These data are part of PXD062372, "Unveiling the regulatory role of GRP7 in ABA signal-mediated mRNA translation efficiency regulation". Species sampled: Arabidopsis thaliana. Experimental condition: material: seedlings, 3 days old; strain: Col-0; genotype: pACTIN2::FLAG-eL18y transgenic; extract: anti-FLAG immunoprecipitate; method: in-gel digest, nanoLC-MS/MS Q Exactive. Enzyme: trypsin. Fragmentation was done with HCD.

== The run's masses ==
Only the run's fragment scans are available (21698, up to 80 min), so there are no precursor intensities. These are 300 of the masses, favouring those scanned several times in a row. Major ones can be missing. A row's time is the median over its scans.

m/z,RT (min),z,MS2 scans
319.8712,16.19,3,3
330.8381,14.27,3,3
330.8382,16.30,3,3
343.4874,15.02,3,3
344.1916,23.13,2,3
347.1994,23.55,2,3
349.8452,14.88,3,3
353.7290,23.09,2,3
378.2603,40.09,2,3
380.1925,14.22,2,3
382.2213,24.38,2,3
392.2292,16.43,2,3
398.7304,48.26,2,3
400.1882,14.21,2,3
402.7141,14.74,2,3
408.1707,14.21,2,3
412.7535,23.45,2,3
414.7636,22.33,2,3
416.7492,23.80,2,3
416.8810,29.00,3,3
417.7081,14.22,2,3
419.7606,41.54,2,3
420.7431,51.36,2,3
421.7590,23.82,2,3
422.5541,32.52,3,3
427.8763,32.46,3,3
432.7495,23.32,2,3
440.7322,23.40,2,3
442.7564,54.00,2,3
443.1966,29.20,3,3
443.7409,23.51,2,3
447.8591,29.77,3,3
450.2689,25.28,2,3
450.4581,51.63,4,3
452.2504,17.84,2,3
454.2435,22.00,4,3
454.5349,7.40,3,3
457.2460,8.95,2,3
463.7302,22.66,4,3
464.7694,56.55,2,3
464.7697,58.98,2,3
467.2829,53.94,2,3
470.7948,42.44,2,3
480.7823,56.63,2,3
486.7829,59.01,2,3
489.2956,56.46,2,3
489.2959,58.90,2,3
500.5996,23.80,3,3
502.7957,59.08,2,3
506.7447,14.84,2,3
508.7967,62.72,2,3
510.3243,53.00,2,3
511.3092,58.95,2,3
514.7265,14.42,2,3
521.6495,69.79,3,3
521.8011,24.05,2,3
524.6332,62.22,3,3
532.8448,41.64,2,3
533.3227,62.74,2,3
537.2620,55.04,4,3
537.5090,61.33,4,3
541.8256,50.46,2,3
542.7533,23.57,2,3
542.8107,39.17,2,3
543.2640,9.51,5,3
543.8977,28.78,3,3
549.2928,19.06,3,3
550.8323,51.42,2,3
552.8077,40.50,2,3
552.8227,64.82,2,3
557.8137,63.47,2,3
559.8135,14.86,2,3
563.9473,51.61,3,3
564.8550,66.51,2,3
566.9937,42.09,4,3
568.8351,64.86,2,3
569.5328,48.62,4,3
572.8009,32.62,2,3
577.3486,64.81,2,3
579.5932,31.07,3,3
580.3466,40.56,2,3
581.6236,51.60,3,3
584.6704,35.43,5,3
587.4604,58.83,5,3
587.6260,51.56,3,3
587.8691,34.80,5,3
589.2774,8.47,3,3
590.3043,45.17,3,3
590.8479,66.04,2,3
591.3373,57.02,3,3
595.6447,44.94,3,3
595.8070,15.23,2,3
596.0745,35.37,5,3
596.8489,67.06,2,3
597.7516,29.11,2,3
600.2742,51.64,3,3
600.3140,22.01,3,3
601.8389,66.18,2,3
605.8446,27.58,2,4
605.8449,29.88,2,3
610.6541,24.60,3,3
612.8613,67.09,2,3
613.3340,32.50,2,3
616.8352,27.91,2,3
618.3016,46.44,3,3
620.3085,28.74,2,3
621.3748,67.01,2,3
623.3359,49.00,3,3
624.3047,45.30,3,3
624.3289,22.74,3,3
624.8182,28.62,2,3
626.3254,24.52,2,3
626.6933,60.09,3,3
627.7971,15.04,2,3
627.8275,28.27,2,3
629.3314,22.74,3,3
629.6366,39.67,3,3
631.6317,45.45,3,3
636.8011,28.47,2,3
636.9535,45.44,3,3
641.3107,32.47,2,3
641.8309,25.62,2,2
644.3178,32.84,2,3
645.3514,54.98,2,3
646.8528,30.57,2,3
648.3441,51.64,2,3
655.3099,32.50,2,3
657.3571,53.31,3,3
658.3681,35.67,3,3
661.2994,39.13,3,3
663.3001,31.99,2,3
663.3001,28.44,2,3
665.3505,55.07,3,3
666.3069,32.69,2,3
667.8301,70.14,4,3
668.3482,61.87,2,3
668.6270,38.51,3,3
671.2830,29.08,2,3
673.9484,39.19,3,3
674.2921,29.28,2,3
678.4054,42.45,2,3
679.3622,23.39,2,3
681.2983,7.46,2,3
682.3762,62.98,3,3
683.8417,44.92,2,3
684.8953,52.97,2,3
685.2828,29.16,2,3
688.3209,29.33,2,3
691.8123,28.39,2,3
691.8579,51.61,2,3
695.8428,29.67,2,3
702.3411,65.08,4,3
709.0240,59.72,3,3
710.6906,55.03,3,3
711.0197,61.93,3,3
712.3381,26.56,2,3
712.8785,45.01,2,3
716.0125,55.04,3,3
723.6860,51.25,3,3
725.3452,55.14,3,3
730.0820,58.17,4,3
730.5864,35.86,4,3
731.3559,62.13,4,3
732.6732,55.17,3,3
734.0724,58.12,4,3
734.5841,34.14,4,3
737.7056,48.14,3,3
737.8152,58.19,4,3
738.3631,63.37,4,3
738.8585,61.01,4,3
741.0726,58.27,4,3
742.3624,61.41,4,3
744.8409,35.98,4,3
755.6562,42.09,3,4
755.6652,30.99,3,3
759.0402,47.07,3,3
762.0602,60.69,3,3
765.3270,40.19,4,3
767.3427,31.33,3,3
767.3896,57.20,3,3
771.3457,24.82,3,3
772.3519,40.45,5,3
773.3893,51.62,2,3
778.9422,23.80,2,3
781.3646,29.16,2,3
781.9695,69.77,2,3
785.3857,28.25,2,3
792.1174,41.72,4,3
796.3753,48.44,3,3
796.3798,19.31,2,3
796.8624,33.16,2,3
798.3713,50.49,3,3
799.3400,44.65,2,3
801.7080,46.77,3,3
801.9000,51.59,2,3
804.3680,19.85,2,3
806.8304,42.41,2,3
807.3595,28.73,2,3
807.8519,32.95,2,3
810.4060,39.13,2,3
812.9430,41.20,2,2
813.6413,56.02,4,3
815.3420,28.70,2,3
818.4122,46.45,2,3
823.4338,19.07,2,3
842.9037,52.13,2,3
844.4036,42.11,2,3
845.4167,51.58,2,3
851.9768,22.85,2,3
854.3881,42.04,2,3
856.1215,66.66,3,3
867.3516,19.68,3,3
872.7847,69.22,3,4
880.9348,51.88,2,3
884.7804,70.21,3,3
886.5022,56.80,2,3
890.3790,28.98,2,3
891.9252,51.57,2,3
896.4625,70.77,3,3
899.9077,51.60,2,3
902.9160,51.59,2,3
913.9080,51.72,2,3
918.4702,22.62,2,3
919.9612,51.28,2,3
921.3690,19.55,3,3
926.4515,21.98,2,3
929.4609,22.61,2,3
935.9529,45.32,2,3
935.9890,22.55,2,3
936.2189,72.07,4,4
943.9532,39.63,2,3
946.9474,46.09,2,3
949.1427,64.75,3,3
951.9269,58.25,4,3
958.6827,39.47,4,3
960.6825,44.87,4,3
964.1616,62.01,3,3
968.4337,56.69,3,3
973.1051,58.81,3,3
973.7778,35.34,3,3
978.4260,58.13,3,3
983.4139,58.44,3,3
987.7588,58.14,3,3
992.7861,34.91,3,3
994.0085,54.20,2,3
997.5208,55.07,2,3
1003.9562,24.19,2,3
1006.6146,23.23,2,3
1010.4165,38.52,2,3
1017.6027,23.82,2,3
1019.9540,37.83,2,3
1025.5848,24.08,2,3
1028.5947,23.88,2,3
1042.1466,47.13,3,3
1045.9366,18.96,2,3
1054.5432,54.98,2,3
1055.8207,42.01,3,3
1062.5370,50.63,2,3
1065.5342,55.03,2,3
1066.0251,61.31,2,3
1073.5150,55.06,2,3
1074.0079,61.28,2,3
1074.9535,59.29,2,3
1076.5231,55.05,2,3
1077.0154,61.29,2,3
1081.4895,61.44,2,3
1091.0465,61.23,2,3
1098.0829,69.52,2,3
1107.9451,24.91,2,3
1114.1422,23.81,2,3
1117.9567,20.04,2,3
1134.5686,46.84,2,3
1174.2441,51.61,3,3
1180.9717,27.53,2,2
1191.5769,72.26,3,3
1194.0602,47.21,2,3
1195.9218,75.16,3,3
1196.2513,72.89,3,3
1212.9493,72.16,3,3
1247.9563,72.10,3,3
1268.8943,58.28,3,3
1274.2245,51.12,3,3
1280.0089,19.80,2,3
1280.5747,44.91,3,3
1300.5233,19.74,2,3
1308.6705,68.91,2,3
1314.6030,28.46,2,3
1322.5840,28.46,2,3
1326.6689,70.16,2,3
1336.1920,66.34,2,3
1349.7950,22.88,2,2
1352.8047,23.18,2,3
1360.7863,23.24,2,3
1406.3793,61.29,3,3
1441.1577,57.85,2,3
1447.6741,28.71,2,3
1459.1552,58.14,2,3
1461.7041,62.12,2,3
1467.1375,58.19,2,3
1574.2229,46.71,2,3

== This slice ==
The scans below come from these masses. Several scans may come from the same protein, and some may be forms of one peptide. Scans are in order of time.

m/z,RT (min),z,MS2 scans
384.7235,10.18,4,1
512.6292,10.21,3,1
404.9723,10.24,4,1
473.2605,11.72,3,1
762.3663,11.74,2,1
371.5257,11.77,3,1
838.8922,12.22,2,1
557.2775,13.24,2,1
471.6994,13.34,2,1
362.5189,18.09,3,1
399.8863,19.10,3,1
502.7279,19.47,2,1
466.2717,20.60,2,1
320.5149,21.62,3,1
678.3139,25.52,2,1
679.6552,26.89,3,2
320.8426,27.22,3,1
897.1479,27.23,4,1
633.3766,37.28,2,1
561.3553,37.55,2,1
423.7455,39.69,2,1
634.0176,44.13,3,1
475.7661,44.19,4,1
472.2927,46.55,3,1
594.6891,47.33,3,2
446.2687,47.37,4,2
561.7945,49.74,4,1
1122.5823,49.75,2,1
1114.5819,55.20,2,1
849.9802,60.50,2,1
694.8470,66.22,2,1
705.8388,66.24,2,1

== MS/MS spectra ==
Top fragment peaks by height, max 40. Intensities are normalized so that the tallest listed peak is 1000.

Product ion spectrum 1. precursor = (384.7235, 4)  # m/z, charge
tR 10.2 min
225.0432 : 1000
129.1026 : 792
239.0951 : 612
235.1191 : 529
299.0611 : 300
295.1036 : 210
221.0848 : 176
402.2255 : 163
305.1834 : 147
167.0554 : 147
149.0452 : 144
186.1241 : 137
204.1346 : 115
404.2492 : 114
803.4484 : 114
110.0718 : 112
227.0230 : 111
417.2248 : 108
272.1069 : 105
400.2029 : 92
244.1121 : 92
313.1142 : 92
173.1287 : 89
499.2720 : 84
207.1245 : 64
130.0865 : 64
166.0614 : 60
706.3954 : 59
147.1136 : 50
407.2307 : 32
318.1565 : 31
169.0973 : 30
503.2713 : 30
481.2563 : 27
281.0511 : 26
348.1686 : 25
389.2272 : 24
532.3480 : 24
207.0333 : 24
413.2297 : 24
Peak labels: 147.1136 y1, 204.1346 y2, 305.1834 y3, 404.2492 y4, 532.3480 y5, 706.3954 y6, 803.4484 y7, 402.2255 y7 2+, 413.2297 y11 3+, 129.1026 y1-H2O, 130.0865 y1-NH3, 186.1241 y2-H2O, 110.0718 imm H
Candidate peptides:
#1 IGKPHTVPC[+71.0371]KVTGK - 0.90
Source protein: Small ribosomal subunit protein uS5y/uS5u/uS5v (RPS2B, Q93VB8) (or a close relative)

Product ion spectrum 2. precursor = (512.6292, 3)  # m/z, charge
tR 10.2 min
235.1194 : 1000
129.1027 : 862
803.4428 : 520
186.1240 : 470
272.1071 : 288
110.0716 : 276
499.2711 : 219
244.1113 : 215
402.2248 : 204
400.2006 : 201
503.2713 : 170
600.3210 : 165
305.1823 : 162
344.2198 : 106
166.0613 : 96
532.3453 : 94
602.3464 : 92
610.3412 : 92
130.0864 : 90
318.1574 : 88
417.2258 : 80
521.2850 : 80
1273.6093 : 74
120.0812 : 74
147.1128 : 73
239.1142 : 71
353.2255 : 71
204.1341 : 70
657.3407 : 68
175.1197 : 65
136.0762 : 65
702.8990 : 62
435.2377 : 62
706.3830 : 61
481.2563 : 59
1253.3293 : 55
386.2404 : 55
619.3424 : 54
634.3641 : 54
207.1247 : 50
The same neutral mass as scan 1, at another charge and at about the same time. Shared peaks include that scan's y1, y2, y3, y5, y6, y7 and y7 2+.
Peak labels: 147.1128 y1, 204.1341 y2, 305.1823 y3, 532.3453 y5, 706.3830 y6, 803.4428 y7, 402.2248 y7 2+, 619.3424 y11 2+, 634.3641 b6, 129.1027 y1-H2O, 130.0864 y1-NH3, 186.1240 y2-H2O, 386.2404 y4-H2O, 610.3412 y11-H2O 2+, 702.8990 y13-H2O 2+, 400.2006 internal PC[+71.0371]K, 435.2377 internal PHTV, 499.2711 internal VPC[+71.0371]K, 600.3210 internal PC[+71.0371]KVT, 657.3407 internal PC[+71.0371]KVTG, 110.0716 imm H
Candidate peptides:
#1 IGKPHTVPC[+71.0371]KVTGK - 0.90
Source protein: Small ribosomal subunit protein uS5y/uS5u/uS5v (RPS2B, Q93VB8) (or a close relative)

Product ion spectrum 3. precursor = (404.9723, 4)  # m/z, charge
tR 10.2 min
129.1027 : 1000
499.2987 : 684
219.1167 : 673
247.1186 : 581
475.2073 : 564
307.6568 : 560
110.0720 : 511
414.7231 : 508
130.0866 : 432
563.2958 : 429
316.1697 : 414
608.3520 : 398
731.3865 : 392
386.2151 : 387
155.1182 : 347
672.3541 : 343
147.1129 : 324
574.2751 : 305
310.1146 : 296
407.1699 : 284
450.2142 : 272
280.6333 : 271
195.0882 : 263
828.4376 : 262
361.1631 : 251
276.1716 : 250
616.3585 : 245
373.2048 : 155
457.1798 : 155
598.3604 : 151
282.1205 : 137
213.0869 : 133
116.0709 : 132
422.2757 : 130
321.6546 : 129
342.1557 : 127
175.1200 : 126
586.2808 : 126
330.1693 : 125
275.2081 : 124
Peak labels: none
Candidate peptides: no confident match

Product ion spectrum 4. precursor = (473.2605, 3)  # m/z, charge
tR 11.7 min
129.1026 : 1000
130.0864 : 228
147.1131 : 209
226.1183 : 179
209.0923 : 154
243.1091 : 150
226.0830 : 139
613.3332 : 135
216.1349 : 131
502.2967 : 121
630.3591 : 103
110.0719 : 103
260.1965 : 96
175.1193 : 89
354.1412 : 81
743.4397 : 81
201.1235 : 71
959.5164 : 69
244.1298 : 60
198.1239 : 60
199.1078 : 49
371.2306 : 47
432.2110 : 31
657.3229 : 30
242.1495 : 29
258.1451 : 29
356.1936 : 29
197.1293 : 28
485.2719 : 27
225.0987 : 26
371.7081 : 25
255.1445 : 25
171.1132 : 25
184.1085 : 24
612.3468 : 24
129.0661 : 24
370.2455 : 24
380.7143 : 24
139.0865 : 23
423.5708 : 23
Peak labels: 147.1131 y1, 260.1965 y2, 502.2967 y4, 630.3591 y5, 743.4397 y6, 959.5164 y8, 244.1298 b2, 129.1026 y1-H2O, 130.0864 y1-NH3, 370.2455 y3-H2O, 371.2306 y3-NH3, 485.2719 y4-NH3, 613.3332 y5-NH3, 226.1183 b2-H2O, 657.3229 b6-H2O, 216.1349 a2, 356.1936 internal LQN, 432.2110 internal SKTD
Candidate peptides:
#1 DKSKTDLQNQLK - 0.95
Source protein: Large ribosomal subunit protein uL29w (RPL35D, Q9LZ41)

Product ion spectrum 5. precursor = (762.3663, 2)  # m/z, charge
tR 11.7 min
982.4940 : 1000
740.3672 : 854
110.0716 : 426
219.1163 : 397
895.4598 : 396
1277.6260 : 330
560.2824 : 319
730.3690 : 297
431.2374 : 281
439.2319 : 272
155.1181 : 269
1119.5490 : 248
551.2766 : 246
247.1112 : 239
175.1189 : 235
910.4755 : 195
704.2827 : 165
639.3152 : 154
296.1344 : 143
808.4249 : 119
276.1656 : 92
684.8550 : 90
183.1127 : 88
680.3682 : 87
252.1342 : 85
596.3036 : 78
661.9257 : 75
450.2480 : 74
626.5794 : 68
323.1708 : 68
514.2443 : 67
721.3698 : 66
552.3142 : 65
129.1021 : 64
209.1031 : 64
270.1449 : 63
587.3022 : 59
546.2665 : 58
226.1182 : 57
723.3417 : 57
Peak labels: 175.1189 y1, 276.1656 y2, 439.2319 y3, 552.3142 y4, 680.3682 y5, 808.4249 y6, 895.4598 y7, 982.4940 y8, 1119.5490 y9, 560.2824 y9 2+, 1277.6260 y11, 639.3152 y11 2+, 247.1112 b2, 551.2766 y9-H2O 2+, 183.1127 b2-CH4SO, 270.1449 b3-CH4SO, 219.1163 a2, 730.3690 precursor-CH4SO 2+, 209.1031 internal AH, 296.1344 internal SAH, 110.0716 imm H
Candidate peptides:
#1 M[+15.9949]VSAHSSQQIYTR - 0.99
Source protein: Small ribosomal subunit protein eS25y (RPS25B, Q9SIK2) (or a close relative)

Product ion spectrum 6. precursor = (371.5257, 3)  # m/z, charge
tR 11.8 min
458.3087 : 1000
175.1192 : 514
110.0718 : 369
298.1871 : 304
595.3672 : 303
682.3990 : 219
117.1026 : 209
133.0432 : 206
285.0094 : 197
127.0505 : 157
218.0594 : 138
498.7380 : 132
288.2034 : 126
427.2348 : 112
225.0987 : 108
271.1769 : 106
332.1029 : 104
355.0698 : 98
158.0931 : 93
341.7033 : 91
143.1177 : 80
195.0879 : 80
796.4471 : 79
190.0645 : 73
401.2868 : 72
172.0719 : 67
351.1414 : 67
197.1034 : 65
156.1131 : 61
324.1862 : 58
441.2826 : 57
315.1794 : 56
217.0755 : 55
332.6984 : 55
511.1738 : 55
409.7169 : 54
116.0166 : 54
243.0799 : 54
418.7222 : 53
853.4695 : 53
Peak labels: 175.1192 y1, 288.2034 y2, 401.2868 y3, 458.3087 y4, 595.3672 y5, 298.1871 y5 2+, 682.3990 y6, 341.7033 y6 2+, 796.4471 y7, 853.4695 y8, 427.2348 y8 2+, 158.0931 y1-NH3, 271.1769 y2-NH3, 441.2826 y4-NH3, 332.6984 y6-H2O 2+, 418.7222 y8-NH3 2+, 498.7380 y9-NH3 2+, 172.0719 internal GN, 190.0645 internal C[+57.0215]G-CO, 195.0879 internal HG, 197.1034 internal SH-CO, 218.0594 internal C[+57.0215]G, 225.0987 internal SH, 332.1029 internal C[+57.0215]GN, 110.0718 imm H, 133.0432 imm C(cam)
Candidate peptides:
#1 VC[+57.0215]GNSHGLIR - 0.99
Source protein: Small ribosomal subunit protein uS14z/uS14y/uS14x (RPS29A, Q680P8)

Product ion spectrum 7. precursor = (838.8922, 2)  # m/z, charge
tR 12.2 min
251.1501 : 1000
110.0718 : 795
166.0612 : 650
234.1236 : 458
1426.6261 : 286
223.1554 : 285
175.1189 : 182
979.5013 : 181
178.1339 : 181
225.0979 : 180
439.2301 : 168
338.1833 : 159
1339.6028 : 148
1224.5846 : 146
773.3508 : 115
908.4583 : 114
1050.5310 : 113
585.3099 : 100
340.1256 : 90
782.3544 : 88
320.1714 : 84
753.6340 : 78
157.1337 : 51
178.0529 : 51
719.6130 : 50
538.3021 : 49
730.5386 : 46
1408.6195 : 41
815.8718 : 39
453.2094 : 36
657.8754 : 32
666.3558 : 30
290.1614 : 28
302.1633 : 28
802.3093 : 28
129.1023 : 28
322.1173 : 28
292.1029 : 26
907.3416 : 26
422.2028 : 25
Peak labels: 175.1189 y1, 439.2301 y3, 538.3021 y4, 666.3558 y5, 908.4583 y7, 979.5013 y8, 1050.5310 y9, 1224.5846 y10, 1426.6261 y12, 782.3544 y13 2+, 251.1501 b2, 338.1833 b3, 453.2094 b4, 1339.6028 b12, 422.2028 y3-NH3, 1408.6195 y12-H2O, 773.3508 y13-H2O 2+, 320.1714 b3-H2O, 223.1554 a2, 225.0979 internal HS, 322.1173 internal HSD-H2O, 340.1256 internal HSD, 110.0718 imm H
Candidate peptides:
#1 IHSDC[+71.0371]AANQQVTYR - 0.90
Source protein: Desmoglein-1 (DSG1, Q02413, Homo sapiens), a common contaminant

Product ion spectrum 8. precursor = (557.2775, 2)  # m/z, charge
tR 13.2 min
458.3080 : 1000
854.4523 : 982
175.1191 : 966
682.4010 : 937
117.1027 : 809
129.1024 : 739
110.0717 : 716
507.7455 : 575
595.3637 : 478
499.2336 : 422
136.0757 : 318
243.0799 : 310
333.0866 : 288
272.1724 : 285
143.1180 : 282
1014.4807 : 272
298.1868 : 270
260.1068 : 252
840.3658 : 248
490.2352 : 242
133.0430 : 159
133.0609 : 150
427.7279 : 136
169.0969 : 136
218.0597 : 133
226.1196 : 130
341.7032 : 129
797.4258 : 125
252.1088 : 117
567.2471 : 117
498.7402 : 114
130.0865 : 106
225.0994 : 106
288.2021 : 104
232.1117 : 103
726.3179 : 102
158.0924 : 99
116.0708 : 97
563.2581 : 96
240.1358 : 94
Relative to scan 6, this peptide measures about 0.99 Da heavier. Shared peaks include scan 6's y1, y2, y4, y5, y5 2+, y6 and y6 2+. Shifted by that mass, divided by the ion's charge: scan 6's y7 to 797.4258, y8 to 854.4523, y8 2+ to 427.7279.
Peak labels: 175.1191 y1, 288.2021 y2, 458.3080 y4, 595.3637 y5, 298.1868 y5 2+, 682.4010 y6, 341.7032 y6 2+, 797.4258 y7, 854.4523 y8, 427.7279 y8 2+, 1014.4807 y9, 507.7455 y9 2+, 260.1068 b2, 158.0924 y1-NH3, 498.7402 y9-H2O 2+, 499.2336 y9-NH3 2+, 232.1117 a2, 218.0597 internal C[+57.0215]G, 225.0994 internal SH, 333.0866 internal C[+57.0215]GN[+0.9840], 110.0717 imm H, 133.0430 imm C(cam)
Candidate peptides:
#1 VC[+57.0215]GN[+0.9840]SHGLIR - 0.99
Source protein: Small ribosomal subunit protein uS14z/uS14y/uS14x (RPS29A, Q680P8)

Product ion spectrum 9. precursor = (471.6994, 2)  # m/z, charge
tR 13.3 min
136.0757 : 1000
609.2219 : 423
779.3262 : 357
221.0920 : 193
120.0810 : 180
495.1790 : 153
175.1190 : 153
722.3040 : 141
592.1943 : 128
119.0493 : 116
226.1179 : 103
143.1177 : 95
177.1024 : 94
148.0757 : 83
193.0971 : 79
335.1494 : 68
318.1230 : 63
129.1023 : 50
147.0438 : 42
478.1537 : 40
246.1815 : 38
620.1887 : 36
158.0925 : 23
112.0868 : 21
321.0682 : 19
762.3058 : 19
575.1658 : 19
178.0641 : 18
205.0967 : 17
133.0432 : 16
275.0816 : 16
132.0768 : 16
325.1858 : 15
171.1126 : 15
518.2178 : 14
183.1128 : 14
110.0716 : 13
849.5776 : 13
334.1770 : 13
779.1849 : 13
Peak labels: 175.1190 y1, 335.1494 y2, 495.1790 y3, 609.2219 y4, 722.3040 y5, 779.3262 y6, 221.0920 b2, 334.1770 b3, 158.0925 y1-NH3, 318.1230 y2-NH3, 478.1537 y3-NH3, 592.1943 y4-NH3, 762.3058 y6-NH3, 193.0971 a2, 143.1177 internal GL-CO, 171.1126 internal GL, 275.0816 internal NC[+57.0215], 321.0682 internal C[+57.0215]C[+57.0215], 112.0868 imm R-NH3, 133.0432 imm C(cam), 136.0757 imm Y
Candidate peptides:
#1 YGLNC[+57.0215]C[+57.0215]R - 0.99
Source protein: Small ribosomal subunit protein uS14z/uS14y/uS14x (RPS29A, Q680P8)

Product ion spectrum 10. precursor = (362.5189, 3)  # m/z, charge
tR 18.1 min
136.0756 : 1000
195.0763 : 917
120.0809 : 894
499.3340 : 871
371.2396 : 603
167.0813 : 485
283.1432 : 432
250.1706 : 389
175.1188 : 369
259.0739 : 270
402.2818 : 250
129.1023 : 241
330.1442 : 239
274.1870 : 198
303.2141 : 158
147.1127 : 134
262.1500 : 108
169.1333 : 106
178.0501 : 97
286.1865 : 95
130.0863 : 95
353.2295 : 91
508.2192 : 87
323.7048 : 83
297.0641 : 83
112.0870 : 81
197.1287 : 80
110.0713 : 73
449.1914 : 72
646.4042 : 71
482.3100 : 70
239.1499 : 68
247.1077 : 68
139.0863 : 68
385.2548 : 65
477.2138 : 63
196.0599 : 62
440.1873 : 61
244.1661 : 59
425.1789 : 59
Peak labels: 147.1127 y1, 303.2141 y2, 402.2818 y3, 499.3340 y4, 250.1706 y4 2+, 646.4042 y5, 323.7048 y5 2+, 129.1023 y1-H2O, 130.0863 y1-NH3, 286.1865 y2-NH3, 385.2548 y3-NH3, 482.3100 y4-NH3, 259.0739 b2-H2O, 169.1333 internal PV-CO, 197.1287 internal PV, 353.2295 internal PVR, 112.0870 imm R-NH3, 120.0809 imm F, 136.0756 imm Y
Candidate peptides:
#1 EM[+15.9949]YFPVRK - 0.99
Source protein: Large ribosomal subunit protein uL29w (RPL35D, Q9LZ41)

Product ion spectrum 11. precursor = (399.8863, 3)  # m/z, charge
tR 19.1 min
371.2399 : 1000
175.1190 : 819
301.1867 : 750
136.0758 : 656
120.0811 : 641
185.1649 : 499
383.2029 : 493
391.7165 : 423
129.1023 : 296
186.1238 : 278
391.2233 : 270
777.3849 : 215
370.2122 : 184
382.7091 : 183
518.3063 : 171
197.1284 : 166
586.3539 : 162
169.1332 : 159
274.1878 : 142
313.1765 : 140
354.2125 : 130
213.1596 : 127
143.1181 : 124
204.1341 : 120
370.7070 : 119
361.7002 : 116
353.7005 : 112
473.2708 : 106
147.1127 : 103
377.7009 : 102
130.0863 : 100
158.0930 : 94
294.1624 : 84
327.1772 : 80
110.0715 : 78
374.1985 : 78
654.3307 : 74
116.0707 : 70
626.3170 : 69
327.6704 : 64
Peak labels: 175.1190 y1, 274.1878 y2, 371.2399 y3, 186.1238 y3 2+, 518.3063 y4, 129.1023 b2 2+, 158.0930 y1-NH3, 354.2125 y3-NH3, 169.1332 internal PV-CO, 197.1284 internal PV, 120.0811 imm F, 136.0758 imm Y
Candidate peptides:
#1 KKEMYFPVR - 0.99
Source protein: Large ribosomal subunit protein uL29w (RPL35D, Q9LZ41)

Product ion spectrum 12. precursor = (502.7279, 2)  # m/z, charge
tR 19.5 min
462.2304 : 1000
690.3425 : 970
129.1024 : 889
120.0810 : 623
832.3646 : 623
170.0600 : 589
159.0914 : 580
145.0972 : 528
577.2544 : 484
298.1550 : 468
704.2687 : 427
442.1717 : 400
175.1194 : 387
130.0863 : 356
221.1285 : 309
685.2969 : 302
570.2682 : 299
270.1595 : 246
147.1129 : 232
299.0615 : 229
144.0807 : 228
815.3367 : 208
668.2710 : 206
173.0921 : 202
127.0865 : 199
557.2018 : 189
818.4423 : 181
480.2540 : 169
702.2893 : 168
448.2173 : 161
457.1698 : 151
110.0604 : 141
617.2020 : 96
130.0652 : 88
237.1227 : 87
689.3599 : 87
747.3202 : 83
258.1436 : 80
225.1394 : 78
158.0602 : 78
Peak labels: 147.1129 y1, 685.2969 y5, 832.3646 y6, 173.0921 b2, 457.1698 b4, 617.2020 b5, 129.1024 y1-H2O, 130.0863 y1-NH3, 258.1436 y2-NH3, 668.2710 y5-NH3, 815.3367 y6-NH3, 145.0972 a2, 120.0810 imm F
Candidate peptides:
#1 ATFDC[+57.0215]LQK and a sodium ion in place of a proton (+21.982 Da), position not fixed by the fragments - 0.90
Source protein: Small ribosomal subunit protein uS5y/uS5u/uS5v (RPS2B, Q93VB8) (or a close relative)

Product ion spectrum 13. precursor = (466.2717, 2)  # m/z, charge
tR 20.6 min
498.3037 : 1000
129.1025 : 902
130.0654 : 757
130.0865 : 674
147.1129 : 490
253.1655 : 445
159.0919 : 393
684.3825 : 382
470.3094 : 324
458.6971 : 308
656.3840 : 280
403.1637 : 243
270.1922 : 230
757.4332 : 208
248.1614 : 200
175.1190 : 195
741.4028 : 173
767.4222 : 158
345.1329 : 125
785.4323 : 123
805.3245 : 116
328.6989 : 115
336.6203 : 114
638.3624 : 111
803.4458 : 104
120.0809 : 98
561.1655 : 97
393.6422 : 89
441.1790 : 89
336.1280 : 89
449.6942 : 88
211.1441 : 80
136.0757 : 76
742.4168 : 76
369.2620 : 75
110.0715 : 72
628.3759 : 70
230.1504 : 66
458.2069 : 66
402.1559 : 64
Peak labels: 147.1129 y1, 248.1614 y2, 270.1922 b2, 369.2620 b3, 498.3037 b4, 684.3825 b5, 785.4323 b6, 129.1025 y1-H2O, 130.0865 y1-NH3, 230.1504 y2-H2O, 253.1655 b2-NH3, 767.4222 b6-H2O, 470.3094 a4, 656.3840 a5, 757.4332 a6, 159.0919 imm W
Candidate peptides:
#1 LRVEWTK - 0.99
Source protein: Serine/arginine-rich splicing factor RS41 (RS41, P92966) (or a close relative)

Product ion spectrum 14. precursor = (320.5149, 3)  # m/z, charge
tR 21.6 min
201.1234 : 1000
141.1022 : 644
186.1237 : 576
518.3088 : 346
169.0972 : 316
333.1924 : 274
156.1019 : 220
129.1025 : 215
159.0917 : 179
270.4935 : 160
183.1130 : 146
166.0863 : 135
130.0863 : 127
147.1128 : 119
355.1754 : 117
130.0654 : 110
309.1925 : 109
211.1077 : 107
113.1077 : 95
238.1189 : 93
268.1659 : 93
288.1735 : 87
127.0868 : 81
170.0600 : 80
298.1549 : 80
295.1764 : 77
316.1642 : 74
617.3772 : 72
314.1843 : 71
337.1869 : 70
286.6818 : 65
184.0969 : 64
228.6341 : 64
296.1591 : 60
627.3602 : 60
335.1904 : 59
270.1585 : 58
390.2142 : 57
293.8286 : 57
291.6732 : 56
Peak labels: 147.1128 y1, 333.1924 y2, 518.3088 y3, 617.3772 y4, 309.1925 y4 2+, 129.1025 y1-H2O, 130.0863 y1-NH3, 316.1642 y2-NH3, 211.1077 b2-H2O, 201.1234 a2, 159.0917 imm W
Candidate peptides:
#1 DINVK[+57.0215]WK - 0.75

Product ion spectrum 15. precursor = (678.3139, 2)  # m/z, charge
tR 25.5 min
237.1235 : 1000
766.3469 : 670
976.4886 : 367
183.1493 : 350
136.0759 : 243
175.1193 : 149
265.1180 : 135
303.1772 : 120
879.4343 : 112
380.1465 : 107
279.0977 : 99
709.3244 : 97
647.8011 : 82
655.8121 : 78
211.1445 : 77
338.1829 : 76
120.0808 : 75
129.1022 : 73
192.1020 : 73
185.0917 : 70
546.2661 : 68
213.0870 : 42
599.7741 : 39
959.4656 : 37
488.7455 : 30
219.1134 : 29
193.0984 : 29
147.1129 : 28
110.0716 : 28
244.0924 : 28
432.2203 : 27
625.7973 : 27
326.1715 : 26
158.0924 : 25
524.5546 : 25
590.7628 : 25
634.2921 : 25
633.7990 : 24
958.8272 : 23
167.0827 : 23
Peak labels: 175.1193 y1, 303.1772 y3, 432.2203 y4, 546.2661 y5, 709.3244 y6, 766.3469 y7, 879.4343 y8, 976.4886 y9, 488.7455 y9 2+, 265.1180 b2, 380.1465 b3, 158.0924 y1-NH3, 959.4656 y9-NH3, 237.1235 a2, 183.1493 internal PI-CO, 185.0917 internal DP-CO, 211.1445 internal PI, 213.0870 internal DP, 244.0924 internal NE, 279.0977 internal YD, 326.1715 internal DPI, 136.0759 imm Y
Candidate peptides:
#1 TYDPIGYNEGAR - 0.99
Source protein: Jacalin-related lectin 11 (JAL11, Q5XF82)

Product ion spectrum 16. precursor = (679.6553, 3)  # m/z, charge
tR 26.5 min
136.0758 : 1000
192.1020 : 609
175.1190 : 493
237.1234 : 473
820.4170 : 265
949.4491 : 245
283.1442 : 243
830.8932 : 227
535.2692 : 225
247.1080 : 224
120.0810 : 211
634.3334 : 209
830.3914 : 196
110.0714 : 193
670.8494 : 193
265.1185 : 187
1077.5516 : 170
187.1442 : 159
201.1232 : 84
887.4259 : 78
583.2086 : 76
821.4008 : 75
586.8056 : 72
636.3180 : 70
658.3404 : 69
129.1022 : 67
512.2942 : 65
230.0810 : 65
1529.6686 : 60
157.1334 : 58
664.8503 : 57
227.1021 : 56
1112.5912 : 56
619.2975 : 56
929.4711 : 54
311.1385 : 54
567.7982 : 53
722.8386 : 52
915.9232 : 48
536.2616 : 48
Peak labels: 175.1190 y1, 535.2692 y4, 634.3334 y5, 820.4170 y6, 949.4491 y7, 1077.5516 y8, 636.3180 y10 2+, 830.3914 y14 2+, 265.1185 b2, 247.1080 b2-H2O, 237.1234 a2, 201.1232 internal IS, 110.0714 imm H, 136.0758 imm Y, 830.8932 y14 2+ 13C
Candidate peptides:
#1 YTISEGDGHKEWVSC[+71.0371]VR - 0.70
Source protein: Small ribosomal subunit protein RACK1x (RACK1C, Q9LV28), if the peptide is right

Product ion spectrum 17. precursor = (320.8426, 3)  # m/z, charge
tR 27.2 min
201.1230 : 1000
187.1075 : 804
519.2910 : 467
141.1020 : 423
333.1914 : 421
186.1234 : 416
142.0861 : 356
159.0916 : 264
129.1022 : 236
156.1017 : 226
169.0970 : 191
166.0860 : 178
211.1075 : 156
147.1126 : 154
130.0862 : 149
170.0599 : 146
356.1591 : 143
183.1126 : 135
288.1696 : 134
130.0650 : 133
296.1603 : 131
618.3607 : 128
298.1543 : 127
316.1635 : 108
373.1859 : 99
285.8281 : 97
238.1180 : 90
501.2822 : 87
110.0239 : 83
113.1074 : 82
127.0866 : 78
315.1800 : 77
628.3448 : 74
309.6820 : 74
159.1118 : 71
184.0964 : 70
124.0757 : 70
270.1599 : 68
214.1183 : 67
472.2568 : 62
Peak labels: 147.1126 y1, 333.1914 y2, 519.2910 y3, 618.3607 y4, 309.6820 y4 2+, 129.1022 y1-H2O, 130.0862 y1-NH3, 315.1800 y2-H2O, 316.1635 y2-NH3, 501.2822 y3-H2O, 211.1075 b2-H2O, 201.1230 a2, 472.2568 internal VK[+58.0055]W, 159.0916 imm W
Candidate peptides:
#1 DINVK[+58.0055]WK - 0.75

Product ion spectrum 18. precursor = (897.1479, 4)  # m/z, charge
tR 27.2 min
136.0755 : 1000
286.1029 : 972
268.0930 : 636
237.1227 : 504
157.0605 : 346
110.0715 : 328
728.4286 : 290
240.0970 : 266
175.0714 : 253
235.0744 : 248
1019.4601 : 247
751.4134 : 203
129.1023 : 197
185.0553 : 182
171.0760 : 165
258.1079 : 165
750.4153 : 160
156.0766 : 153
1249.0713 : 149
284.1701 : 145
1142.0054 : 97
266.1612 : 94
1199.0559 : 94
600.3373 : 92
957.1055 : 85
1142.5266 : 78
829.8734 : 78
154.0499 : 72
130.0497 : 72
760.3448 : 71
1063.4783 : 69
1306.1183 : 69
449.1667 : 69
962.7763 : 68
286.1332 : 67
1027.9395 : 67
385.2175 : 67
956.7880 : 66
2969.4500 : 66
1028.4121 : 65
Peak labels: 284.1701 y2, 385.2175 y3, 1142.0054 y18 2+, 1249.0713 y20 2+, 129.1023 y1-H2O, 266.1612 y2-H2O, 185.0553 b2-H2O, 286.1029 b3-H2O, 449.1667 b4-H2O, 175.0714 a2, 235.0744 internal SM[+15.9949], 110.0715 imm H, 136.0755 imm Y
Candidate peptides:
#1 DSTYSM[+15.9949]SSTLTLTKDEYER[+14.0157]HNSYTC[+57.0215]EATHK - 0.05
#2 DSTYSM[+15.9949]SSTLTLTKDEYERHNSYTC[+57.0215]E[+14.0157]ATHK - 0.05
#3 DSTYSM[+15.9949]SSTLTLTKDE[+14.0157]YERHNSYTC[+57.0215]EATHK - 0.05
#4 DSTYSM[+15.9949]SSTLTLTKDEYE[+14.0157]RHNSYTC[+57.0215]EATHK - 0.05

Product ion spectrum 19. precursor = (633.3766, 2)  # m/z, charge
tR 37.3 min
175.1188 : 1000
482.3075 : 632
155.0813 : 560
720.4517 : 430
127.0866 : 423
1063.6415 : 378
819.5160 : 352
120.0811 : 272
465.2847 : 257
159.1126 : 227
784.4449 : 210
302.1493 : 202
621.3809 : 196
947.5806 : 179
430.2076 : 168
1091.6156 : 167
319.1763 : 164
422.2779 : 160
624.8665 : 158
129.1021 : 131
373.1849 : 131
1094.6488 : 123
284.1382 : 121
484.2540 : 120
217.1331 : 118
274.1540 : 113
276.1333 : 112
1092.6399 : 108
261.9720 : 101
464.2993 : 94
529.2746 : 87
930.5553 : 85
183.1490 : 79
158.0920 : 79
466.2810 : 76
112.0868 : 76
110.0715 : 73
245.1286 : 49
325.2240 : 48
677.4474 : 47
Peak labels: 175.1188 y1, 482.3075 y4, 155.0813 b2, 302.1493 b3, 430.2076 b4, 529.2746 b5, 784.4449 b7, 158.0920 y1-NH3, 464.2993 y4-H2O, 465.2847 y4-NH3, 621.3809 y5-NH3, 720.4517 y6-NH3, 819.5160 y7-NH3, 947.5806 y8-NH3, 1094.6488 y9-NH3, 284.1382 b3-H2O, 127.0866 a2, 274.1540 a3, 624.8665 precursor-NH3 2+, 217.1331 internal PF-CO, 245.1286 internal PF, 276.1333 internal FQ, 373.1849 internal PFQ, 112.0868 imm R-NH3, 120.0811 imm F
Candidate peptides:
#1 GPFQVVRPPLR - 0.99
Source protein: 12S seed storage protein CRC (CRC, Q96318)

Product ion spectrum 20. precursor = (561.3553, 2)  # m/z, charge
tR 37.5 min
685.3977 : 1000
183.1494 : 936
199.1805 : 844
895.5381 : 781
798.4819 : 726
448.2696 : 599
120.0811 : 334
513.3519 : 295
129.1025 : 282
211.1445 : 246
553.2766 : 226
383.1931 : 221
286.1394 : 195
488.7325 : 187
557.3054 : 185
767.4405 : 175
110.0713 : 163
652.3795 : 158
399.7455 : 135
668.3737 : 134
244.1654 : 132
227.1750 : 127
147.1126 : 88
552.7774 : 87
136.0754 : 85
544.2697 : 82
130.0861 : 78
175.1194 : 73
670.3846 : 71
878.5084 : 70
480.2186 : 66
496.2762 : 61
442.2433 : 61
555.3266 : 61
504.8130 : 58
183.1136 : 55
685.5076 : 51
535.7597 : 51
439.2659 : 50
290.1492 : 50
Peak labels: 147.1126 y1, 244.1654 y2, 513.3519 y4, 685.3977 y5, 798.4819 y6, 399.7455 y6 2+, 895.5381 y7, 448.2696 y7 2+, 504.8130 y8 2+, 227.1750 b2, 129.1025 y1-H2O, 130.0861 y1-NH3, 668.3737 y5-NH3, 878.5084 y7-NH3, 439.2659 y7-H2O 2+, 199.1805 a2, 183.1494 internal LP-CO, 211.1445 internal LP, 286.1394 internal LD[+57.0215], 383.1931 internal PLD[+57.0215], 442.2433 internal D[+57.0215]LR, 496.2762 internal LPLD[+57.0215], 555.3266 internal LD[+57.0215]LR, 652.3795 internal PLD[+57.0215]LR
Candidate peptides:
#1 LLPLD[+57.0215]LRPK - 0.90
Source protein: Large ribosomal subunit protein uL29w (RPL35D, Q9LZ41) (or a close relative)

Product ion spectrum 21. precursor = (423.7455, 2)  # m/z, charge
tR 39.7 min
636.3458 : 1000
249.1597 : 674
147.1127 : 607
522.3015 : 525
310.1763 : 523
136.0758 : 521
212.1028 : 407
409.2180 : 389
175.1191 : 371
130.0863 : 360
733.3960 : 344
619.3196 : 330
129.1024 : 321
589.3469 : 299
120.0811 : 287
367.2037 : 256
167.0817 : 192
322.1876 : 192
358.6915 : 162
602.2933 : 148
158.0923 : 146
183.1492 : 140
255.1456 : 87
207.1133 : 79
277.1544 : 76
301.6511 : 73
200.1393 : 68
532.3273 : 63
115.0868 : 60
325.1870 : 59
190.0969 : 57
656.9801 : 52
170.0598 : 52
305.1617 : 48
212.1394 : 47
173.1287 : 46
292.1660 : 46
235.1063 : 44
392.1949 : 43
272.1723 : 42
Peak labels: 175.1191 y1, 322.1876 y2, 409.2180 y3, 522.3015 y4, 636.3458 y5, 733.3960 y6, 367.2037 y6 2+, 325.1870 b3, 158.0923 y1-NH3, 305.1617 y2-NH3, 392.1949 y3-NH3, 619.3196 y5-NH3, 358.6915 y6-NH3 2+, 183.1492 a2, 207.1133 internal SF-CO, 212.1028 internal PN, 235.1063 internal SF, 120.0811 imm F
Candidate peptides:
#1 LPNLSFR - 0.99

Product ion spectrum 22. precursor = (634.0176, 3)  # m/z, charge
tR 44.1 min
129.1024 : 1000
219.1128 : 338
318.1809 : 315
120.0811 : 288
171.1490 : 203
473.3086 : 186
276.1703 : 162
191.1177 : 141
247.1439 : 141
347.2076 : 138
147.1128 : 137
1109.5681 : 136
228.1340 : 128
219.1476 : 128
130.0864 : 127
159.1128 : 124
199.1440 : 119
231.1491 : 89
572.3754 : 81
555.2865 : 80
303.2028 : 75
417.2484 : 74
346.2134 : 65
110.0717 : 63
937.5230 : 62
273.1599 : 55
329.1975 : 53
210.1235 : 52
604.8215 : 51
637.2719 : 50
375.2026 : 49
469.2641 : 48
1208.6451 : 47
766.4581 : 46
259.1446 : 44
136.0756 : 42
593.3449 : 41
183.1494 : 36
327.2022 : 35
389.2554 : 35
Peak labels: 147.1128 y1, 303.2028 y3, 473.3086 y5, 572.3754 y6, 766.4581 y8, 937.5230 y10, 469.2641 y10 2+, 1109.5681 y12, 555.2865 y12 2+, 1208.6451 y13, 604.8215 y13 2+, 276.1703 b2, 347.2076 b3, 593.3449 b5, 129.1024 y1-H2O, 130.0864 y1-NH3, 259.1446 b2-NH3, 329.1975 b3-H2O, 228.1340 internal GLG, 318.1809 internal AFV, 327.2022 internal VGLG, 346.2134 internal FVV, 417.2484 internal AFVV, 110.0717 imm H, 120.0811 imm F
Candidate peptides:
#1 FKAFVVVGDGNGHVGLGVK - 0.99
Source protein: Small ribosomal subunit protein uS5y/uS5u/uS5v (RPS2B, Q93VB8) (or a close relative)

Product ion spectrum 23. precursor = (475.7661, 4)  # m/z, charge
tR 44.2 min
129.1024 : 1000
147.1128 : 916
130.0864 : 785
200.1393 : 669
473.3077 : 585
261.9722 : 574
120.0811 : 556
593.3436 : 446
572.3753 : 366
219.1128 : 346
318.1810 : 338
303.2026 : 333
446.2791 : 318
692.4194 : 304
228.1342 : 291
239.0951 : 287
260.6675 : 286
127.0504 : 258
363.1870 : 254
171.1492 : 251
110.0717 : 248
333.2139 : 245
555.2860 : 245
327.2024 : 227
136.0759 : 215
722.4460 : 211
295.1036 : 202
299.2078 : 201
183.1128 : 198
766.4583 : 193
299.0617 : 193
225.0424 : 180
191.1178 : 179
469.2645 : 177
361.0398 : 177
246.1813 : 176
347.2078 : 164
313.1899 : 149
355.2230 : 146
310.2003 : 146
The same neutral mass as scan 22, at another charge and at about the same time. The peaks in common include that scan's b5, y1, y3, y5, y6, y8, y10 2+ and y12 2+.
Peak labels: 147.1128 y1, 246.1813 y2, 303.2026 y3, 473.3077 y5, 572.3753 y6, 355.2230 y7 2+, 766.4583 y8, 469.2645 y10 2+, 555.2860 y12 2+, 347.2078 b3, 593.3436 b5, 692.4194 b6, 129.1024 y1-H2O, 130.0864 y1-NH3, 191.1178 internal AF-CO, 200.1393 internal KA, 219.1128 internal AF, 228.1342 internal GLG, 318.1810 internal AFV, 327.2024 internal VGLG, 446.2791 internal KAFV, 110.0717 imm H, 120.0811 imm F
Candidate peptides:
#1 FKAFVVVGDGNGHVGLGVK - 0.99
Source protein: Small ribosomal subunit protein uS5y/uS5u/uS5v (RPS2B, Q93VB8) (or a close relative)

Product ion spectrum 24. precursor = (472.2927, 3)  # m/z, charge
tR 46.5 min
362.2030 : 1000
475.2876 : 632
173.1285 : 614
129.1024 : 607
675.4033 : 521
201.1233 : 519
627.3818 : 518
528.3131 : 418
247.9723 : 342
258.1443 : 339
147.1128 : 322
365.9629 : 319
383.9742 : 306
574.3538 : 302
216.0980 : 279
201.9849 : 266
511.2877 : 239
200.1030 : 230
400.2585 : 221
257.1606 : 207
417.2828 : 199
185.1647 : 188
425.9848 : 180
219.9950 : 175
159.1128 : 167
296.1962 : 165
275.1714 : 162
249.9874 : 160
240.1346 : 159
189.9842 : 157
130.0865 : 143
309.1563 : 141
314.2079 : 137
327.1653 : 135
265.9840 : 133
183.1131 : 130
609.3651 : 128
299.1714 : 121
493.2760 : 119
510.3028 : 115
Peak labels: 147.1128 y1, 275.1714 y2, 362.2030 y3, 475.2876 y4, 574.3538 y5, 675.4033 y6, 400.2585 b4, 528.3131 b5, 627.3818 b6, 129.1024 y1-H2O, 130.0865 y1-NH3, 257.1606 y2-H2O, 258.1443 y2-NH3, 510.3028 b5-H2O, 511.2877 b5-NH3, 173.1285 internal SI-CO, 183.1131 internal SI-H2O, 200.1030 internal AQ, 201.1233 internal SI, 216.0980 internal SQ, 296.1962 internal VLT-H2O, 299.1714 internal AQV, 314.2079 internal VLT
Candidate peptides:
#1 KSIAQVLTVISQK - 0.99
Source protein: Large ribosomal subunit protein uL29w (RPL35D, Q9LZ41) (or a close relative)

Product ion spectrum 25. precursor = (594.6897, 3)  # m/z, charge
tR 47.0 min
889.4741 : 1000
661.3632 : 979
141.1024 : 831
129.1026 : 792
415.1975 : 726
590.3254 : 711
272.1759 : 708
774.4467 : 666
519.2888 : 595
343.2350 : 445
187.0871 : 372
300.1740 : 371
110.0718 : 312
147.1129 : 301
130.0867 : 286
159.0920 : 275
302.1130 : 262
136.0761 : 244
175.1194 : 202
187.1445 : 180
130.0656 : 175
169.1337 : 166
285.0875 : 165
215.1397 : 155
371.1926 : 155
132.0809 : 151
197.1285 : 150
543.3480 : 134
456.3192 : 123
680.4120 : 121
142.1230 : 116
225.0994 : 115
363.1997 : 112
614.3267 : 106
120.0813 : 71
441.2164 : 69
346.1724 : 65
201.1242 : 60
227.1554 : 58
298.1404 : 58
Peak labels: 147.1129 y1, 543.3480 y5, 272.1759 y5 2+, 680.4120 y6, 215.1397 b2, 343.2350 b3, 456.3192 b4, 129.1026 y1-H2O, 130.0867 y1-NH3, 197.1285 b2-H2O, 187.1445 a2, 371.1926 internal LEQ, 110.0718 imm H, 136.0761 imm Y
Candidate peptides:
#1 ITKLEQIYLHSLPVK - 0.65
#2 ITKIEQIYLHSLPVK - 0.25
Source protein: Small ribosomal subunit protein uS5y/uS5u/uS5v (RPS2B, Q93VB8) (or a close relative)
Probable co-eluting peptide: LWDLAAGVSTR, charge 2, m/z 594.82; its peaks: 175.1194 y1, 300.1740 b2, 363.1997 y3, 415.1975 b3, 519.2888 y5, 590.3254 y6, 661.3632 y7, 774.4467 y8, 889.4741 y9

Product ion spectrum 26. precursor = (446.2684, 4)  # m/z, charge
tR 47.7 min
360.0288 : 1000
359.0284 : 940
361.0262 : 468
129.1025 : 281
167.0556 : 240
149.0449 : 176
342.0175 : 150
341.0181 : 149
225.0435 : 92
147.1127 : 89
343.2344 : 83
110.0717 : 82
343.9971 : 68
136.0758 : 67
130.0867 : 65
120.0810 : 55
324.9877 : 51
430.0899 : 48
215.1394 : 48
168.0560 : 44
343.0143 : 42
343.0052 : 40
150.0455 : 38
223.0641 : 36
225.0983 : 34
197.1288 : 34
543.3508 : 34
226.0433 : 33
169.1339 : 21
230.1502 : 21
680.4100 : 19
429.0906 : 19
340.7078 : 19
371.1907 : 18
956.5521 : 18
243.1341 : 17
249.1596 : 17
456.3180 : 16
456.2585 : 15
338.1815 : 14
Peak labels: 147.1127 y1, 543.3508 y5, 680.4100 y6, 340.7078 y6 2+, 956.5521 y8, 215.1394 b2, 343.2344 b3, 456.3180 b4, 129.1025 y1-H2O, 130.0867 y1-NH3, 197.1288 b2-H2O, 110.0717 imm H, 136.0758 imm Y
Candidate peptides:
#1 ITKLEQIYLHSLPVK - 0.65
#2 ITKIEQIYLHSLPVK - 0.25
Source protein: Small ribosomal subunit protein uS5y/uS5u/uS5v (RPS2B, Q93VB8) (or a close relative)

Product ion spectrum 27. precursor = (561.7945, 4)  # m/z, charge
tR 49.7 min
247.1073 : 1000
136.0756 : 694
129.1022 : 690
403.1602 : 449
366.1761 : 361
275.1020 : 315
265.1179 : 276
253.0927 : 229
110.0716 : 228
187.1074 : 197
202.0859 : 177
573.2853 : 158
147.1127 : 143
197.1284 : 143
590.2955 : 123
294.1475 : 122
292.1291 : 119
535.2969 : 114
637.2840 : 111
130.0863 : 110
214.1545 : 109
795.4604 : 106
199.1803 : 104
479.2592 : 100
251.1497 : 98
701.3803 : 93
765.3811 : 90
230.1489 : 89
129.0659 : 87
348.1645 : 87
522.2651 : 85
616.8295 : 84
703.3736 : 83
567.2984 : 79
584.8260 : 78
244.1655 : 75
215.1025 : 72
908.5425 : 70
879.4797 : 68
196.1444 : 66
Peak labels: 147.1127 y1, 294.1475 y2, 522.2651 y4, 637.2840 y5, 765.3811 y6, 567.2984 y10 2+, 616.8295 y11 2+, 129.1022 y1-H2O, 130.0863 y1-NH3, 230.1489 y2-CH4SO, 573.2853 y5-CH4SO, 701.3803 y6-CH4SO, 535.2969 y10-CH4SO 2+, 275.1020 b2-H2O, 403.1602 b3-H2O, 265.1179 a2, 366.1761 internal IDH, 479.2592 internal IIDH, 110.0716 imm H, 136.0756 imm Y
Candidate peptides:
#1 EYQIIDHLVGPTLKDEVM[+15.9949]K - 0.90
Source protein: Small ribosomal subunit protein uS5y/uS5u/uS5v (RPS2B, Q93VB8) (or a close relative)

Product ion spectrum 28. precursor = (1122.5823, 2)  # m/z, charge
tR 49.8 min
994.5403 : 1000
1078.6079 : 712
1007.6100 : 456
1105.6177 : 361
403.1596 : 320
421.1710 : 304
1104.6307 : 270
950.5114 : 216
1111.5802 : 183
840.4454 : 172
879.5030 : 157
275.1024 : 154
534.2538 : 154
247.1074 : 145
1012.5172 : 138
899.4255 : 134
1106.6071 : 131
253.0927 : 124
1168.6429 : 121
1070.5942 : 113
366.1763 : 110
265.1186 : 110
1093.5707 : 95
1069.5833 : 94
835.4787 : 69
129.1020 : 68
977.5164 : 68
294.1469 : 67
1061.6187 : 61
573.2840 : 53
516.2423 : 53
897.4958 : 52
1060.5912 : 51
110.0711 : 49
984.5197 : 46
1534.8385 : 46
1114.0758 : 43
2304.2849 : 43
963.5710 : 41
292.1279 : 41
Peak labels: 294.1469 y2, 421.1710 b3, 534.2538 b4, 899.4255 b7, 1012.5172 b8, 1111.5802 b9, 129.1020 y1-H2O, 573.2840 y5-CH4SO, 1069.5833 y10-CH4SO, 275.1024 b2-H2O, 403.1596 b3-H2O, 516.2423 b4-H2O, 1093.5707 b9-H2O, 265.1186 a2, 984.5197 a8, 1114.0758 precursor-NH3 2+, 366.1763 internal IDH, 110.0711 imm H, 1070.5942 y10-CH4SO 13C
Candidate peptides:
#1 EYQIIDHLVGPTLKDEVM[+15.9949]K - 0.90
Source protein: Small ribosomal subunit protein uS5y/uS5u/uS5v (RPS2B, Q93VB8) (or a close relative)

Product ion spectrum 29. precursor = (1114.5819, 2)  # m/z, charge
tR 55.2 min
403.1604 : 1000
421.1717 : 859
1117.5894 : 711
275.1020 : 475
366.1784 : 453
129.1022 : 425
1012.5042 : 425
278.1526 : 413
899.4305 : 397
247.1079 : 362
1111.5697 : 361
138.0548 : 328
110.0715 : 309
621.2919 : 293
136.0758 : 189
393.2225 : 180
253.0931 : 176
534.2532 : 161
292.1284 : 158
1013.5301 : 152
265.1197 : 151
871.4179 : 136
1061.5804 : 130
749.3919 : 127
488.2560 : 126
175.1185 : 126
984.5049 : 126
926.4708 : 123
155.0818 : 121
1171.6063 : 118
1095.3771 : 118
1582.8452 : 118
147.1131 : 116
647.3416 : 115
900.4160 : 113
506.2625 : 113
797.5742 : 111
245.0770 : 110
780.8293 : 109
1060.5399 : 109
Relative to scan 27, this peptide measures about 16.00 Da lighter. The peaks in common include that scan's y1. Moved by the same mass: scan 27's y2 to 278.1526, y4 to 506.2625, y5 to 621.2919, y6 to 749.3919.
Peak labels: 147.1131 y1, 278.1526 y2, 506.2625 y4, 621.2919 y5, 749.3919 y6, 1117.5894 y10, 421.1717 b3, 534.2532 b4, 647.3416 b5, 899.4305 b7, 1012.5042 b8, 1111.5697 b9, 926.4708 b16 2+, 129.1022 y1-H2O, 488.2560 y4-H2O, 275.1020 b2-H2O, 403.1604 b3-H2O, 265.1197 a2, 155.0818 internal GP, 245.0770 internal DE, 253.0931 internal DH, 292.1284 internal YQ, 366.1784 internal IDH, 110.0715 imm H, 136.0758 imm Y
Candidate peptides:
#1 EYQIIDHLVGPTLKDEVMK - 0.99
Source protein: Small ribosomal subunit protein uS5y/uS5u/uS5v (RPS2B, Q93VB8) (or a close relative)

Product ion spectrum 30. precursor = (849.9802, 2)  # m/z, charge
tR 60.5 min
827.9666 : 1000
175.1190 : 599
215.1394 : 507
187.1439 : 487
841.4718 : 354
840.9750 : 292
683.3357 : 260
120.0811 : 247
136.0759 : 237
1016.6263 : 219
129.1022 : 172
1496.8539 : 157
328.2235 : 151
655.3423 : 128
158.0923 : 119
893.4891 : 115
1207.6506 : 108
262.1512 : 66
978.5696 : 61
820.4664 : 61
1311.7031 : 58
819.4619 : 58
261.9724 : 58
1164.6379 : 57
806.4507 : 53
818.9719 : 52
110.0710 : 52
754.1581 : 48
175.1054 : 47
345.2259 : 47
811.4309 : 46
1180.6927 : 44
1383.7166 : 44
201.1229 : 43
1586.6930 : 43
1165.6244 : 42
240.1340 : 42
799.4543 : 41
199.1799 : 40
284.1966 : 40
Peak labels: 175.1190 y1, 345.2259 y3, 1016.6263 y9, 799.4543 y14 2+, 215.1394 b2, 328.2235 b3, 683.3357 b6, 811.4309 b7, 158.0923 y1-NH3, 187.1439 a2, 655.3423 a6, 840.9750 precursor-H2O 2+, 841.4718 precursor-NH3 2+, 201.1229 internal VT, 120.0811 imm F
Candidate peptides:
#1 TLLFGEKPVTVFGIR, carrying a sodium ion in place of a proton (+21.982 Da) at an undetermined site - 0.90
Source protein: Glyceraldehyde-3-phosphate dehydrogenase GAPC2, cytosolic (GAPC2, Q9FX54) (or a close relative)

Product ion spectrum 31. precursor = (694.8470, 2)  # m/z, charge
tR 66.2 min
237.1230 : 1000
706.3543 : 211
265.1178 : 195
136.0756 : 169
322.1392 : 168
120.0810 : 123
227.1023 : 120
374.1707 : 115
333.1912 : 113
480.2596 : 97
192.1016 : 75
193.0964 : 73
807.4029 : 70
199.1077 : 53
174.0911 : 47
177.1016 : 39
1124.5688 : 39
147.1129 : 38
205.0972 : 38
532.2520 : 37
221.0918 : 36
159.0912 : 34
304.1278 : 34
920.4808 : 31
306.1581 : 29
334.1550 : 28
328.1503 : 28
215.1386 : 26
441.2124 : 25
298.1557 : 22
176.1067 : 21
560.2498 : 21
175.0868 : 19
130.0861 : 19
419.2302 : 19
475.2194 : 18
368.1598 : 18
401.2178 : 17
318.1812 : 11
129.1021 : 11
Peak labels: 147.1129 y1, 333.1912 y2, 480.2596 y3, 706.3543 y5, 807.4029 y6, 920.4808 y7, 1124.5688 y9, 265.1178 b2, 322.1392 b3, 129.1021 y1-H2O, 130.0861 y1-NH3, 304.1278 b3-H2O, 237.1230 a2, 177.1016 internal GF-CO, 193.0964 internal YG-CO, 199.1077 internal TP, 205.0972 internal GF, 215.1386 internal LT, 221.0918 internal YG, 227.1023 internal PE, 306.1581 internal FW-CO, 318.1812 internal GFL, 328.1503 internal TPE, 334.1550 internal FW, 368.1598 internal YGF, 374.1707 internal PEF, 419.2302 internal GFLT, 475.2194 internal TPEF, 560.2498 internal PEFW, 120.0810 imm F, 136.0756 imm Y, 159.0912 imm W
Candidate peptides:
#1 TYGFLTPEFWK - 0.99
Source protein: Small ribosomal subunit protein uS5y/uS5u/uS5v (RPS2B, Q93VB8) (or a close relative)

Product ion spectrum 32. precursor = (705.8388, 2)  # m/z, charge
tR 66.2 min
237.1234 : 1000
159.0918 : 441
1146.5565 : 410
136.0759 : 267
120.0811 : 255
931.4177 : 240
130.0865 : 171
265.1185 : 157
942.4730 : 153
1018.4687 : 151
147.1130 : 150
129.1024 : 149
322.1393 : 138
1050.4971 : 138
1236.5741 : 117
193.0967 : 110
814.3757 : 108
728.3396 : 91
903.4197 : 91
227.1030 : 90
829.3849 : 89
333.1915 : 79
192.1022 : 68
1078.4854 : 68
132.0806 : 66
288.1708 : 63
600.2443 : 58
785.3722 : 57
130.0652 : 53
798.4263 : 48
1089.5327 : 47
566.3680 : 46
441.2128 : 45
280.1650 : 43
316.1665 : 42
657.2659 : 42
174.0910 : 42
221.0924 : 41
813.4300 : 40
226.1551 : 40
Compared with scan 31, the neutral mass is about 21.98 Da heavier. Recurring here: scan 31's b2, b3, y1 and y2. Moved by the same mass: that scan's y5 to 728.3396, y6 to 829.3849, y7 to 942.4730, y9 to 1146.5565.
Peak labels: 147.1130 y1, 333.1915 y2, 728.3396 y5, 829.3849 y6, 942.4730 y7, 1089.5327 y8, 1146.5565 y9, 265.1185 b2, 322.1393 b3, 931.4177 b8, 1078.4854 b9, 129.1024 y1-H2O, 130.0865 y1-NH3, 316.1665 y2-NH3, 237.1234 a2, 903.4197 a8, 1050.4971 a9, 193.0967 internal YG-CO, 221.0924 internal YG, 120.0811 imm F, 136.0759 imm Y, 159.0918 imm W
Candidate peptides:
#1 TYGFLTPEFWK plus a sodium ion in place of a proton (+21.982 Da), site not determined - 0.90
Source protein: Small ribosomal subunit protein uS5y/uS5u/uS5v (RPS2B, Q93VB8) (or a close relative)

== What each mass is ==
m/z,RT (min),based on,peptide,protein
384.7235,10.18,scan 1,IGKPHTVPC[+71.0371]KVTGK,RPS2B (or a close relative)
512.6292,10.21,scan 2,IGKPHTVPC[+71.0371]KVTGK,RPS2B (or a close relative)
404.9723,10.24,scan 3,not assigned,-
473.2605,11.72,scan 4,DKSKTDLQNQLK,RPL35D
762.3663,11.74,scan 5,M[+15.9949]VSAHSSQQIYTR,RPS25B (or a close relative)
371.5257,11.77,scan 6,VC[+57.0215]GNSHGLIR,RPS29A
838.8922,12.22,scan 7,IHSDC[+71.0371]AANQQVTYR,"DSG1 of Homo sapiens, a contaminant"
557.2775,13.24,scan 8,VC[+57.0215]GN[+0.9840]SHGLIR,RPS29A
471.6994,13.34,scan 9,YGLNC[+57.0215]C[+57.0215]R,RPS29A
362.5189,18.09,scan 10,EM[+15.9949]YFPVRK,RPL35D
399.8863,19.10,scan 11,KKEMYFPVR,RPL35D
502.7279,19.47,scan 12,"ATFDC[+57.0215]LQK plus a sodium ion in place of a proton (+21.982 Da), site not determined",RPS2B (or a close relative)
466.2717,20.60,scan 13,LRVEWTK,RS41 (or a close relative)
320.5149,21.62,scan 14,DINVK[+57.0215]WK (uncertain),-
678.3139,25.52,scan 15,TYDPIGYNEGAR,JAL11
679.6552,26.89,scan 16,YTISEGDGHKEWVSC[+71.0371]VR (uncertain),"RACK1C, if the peptide is right"
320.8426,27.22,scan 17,DINVK[+58.0055]WK (uncertain),-
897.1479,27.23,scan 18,DSTYSM[+15.9949]SSTLTLTKDEYER[+14.0157]HNSYTC[+57.0215]EATHK (only a guess),-
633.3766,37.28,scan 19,GPFQVVRPPLR,CRC
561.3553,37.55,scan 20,LLPLD[+57.0215]LRPK,RPL35D (or a close relative)
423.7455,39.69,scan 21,LPNLSFR,-
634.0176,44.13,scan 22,FKAFVVVGDGNGHVGLGVK,RPS2B (or a close relative)
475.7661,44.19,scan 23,FKAFVVVGDGNGHVGLGVK,RPS2B (or a close relative)
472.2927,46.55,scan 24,KSIAQVLTVISQK,RPL35D (or a close relative)
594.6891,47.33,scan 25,ITKLEQIYLHSLPVK (I or L uncertain),RPS2B (or a close relative)
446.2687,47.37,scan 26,ITKLEQIYLHSLPVK (I or L uncertain),RPS2B (or a close relative)
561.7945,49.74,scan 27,EYQIIDHLVGPTLKDEVM[+15.9949]K,RPS2B (or a close relative)
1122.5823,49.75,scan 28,EYQIIDHLVGPTLKDEVM[+15.9949]K,RPS2B (or a close relative)
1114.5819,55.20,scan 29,EYQIIDHLVGPTLKDEVMK,RPS2B (or a close relative)
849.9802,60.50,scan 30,"TLLFGEKPVTVFGIR and a sodium ion in place of a proton (+21.982 Da), position not fixed by the fragments",GAPC2 (or a close relative)
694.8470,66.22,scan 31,TYGFLTPEFWK,RPS2B (or a close relative)
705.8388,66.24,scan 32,TYGFLTPEFWK with a sodium ion in place of a proton (+21.982 Da); the site is not settled,RPS2B (or a close relative)

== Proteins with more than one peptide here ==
- Scans 1, 2, 12, 22, 23, 25, 26, 27, 28, 29, 31 and 32: 6 peptides of Small ribosomal subunit protein uS5y/uS5u/uS5v (RPS2B, Q93VB8). These scans cover residues 68-101, 117-135, 167-180 and 232-250 of its 284 residues. Each could also come from a close relative.
- Scans 4, 10, 11, 20 and 24: 5 peptides of Large ribosomal subunit protein uL29w (RPL35D, Q9LZ41). These scans cover residues 11-22, 52-64, 78-86 and 109-118 of its 123 residues. 2 of the peptides could also come from a close relative.
- Scans 6, 8 and 9: 2 peptides of Small ribosomal subunit protein uS14z/uS14y/uS14x (RPS29A, Q680P8). These scans cover residues 23-32 and 34-40 of its 56 residues.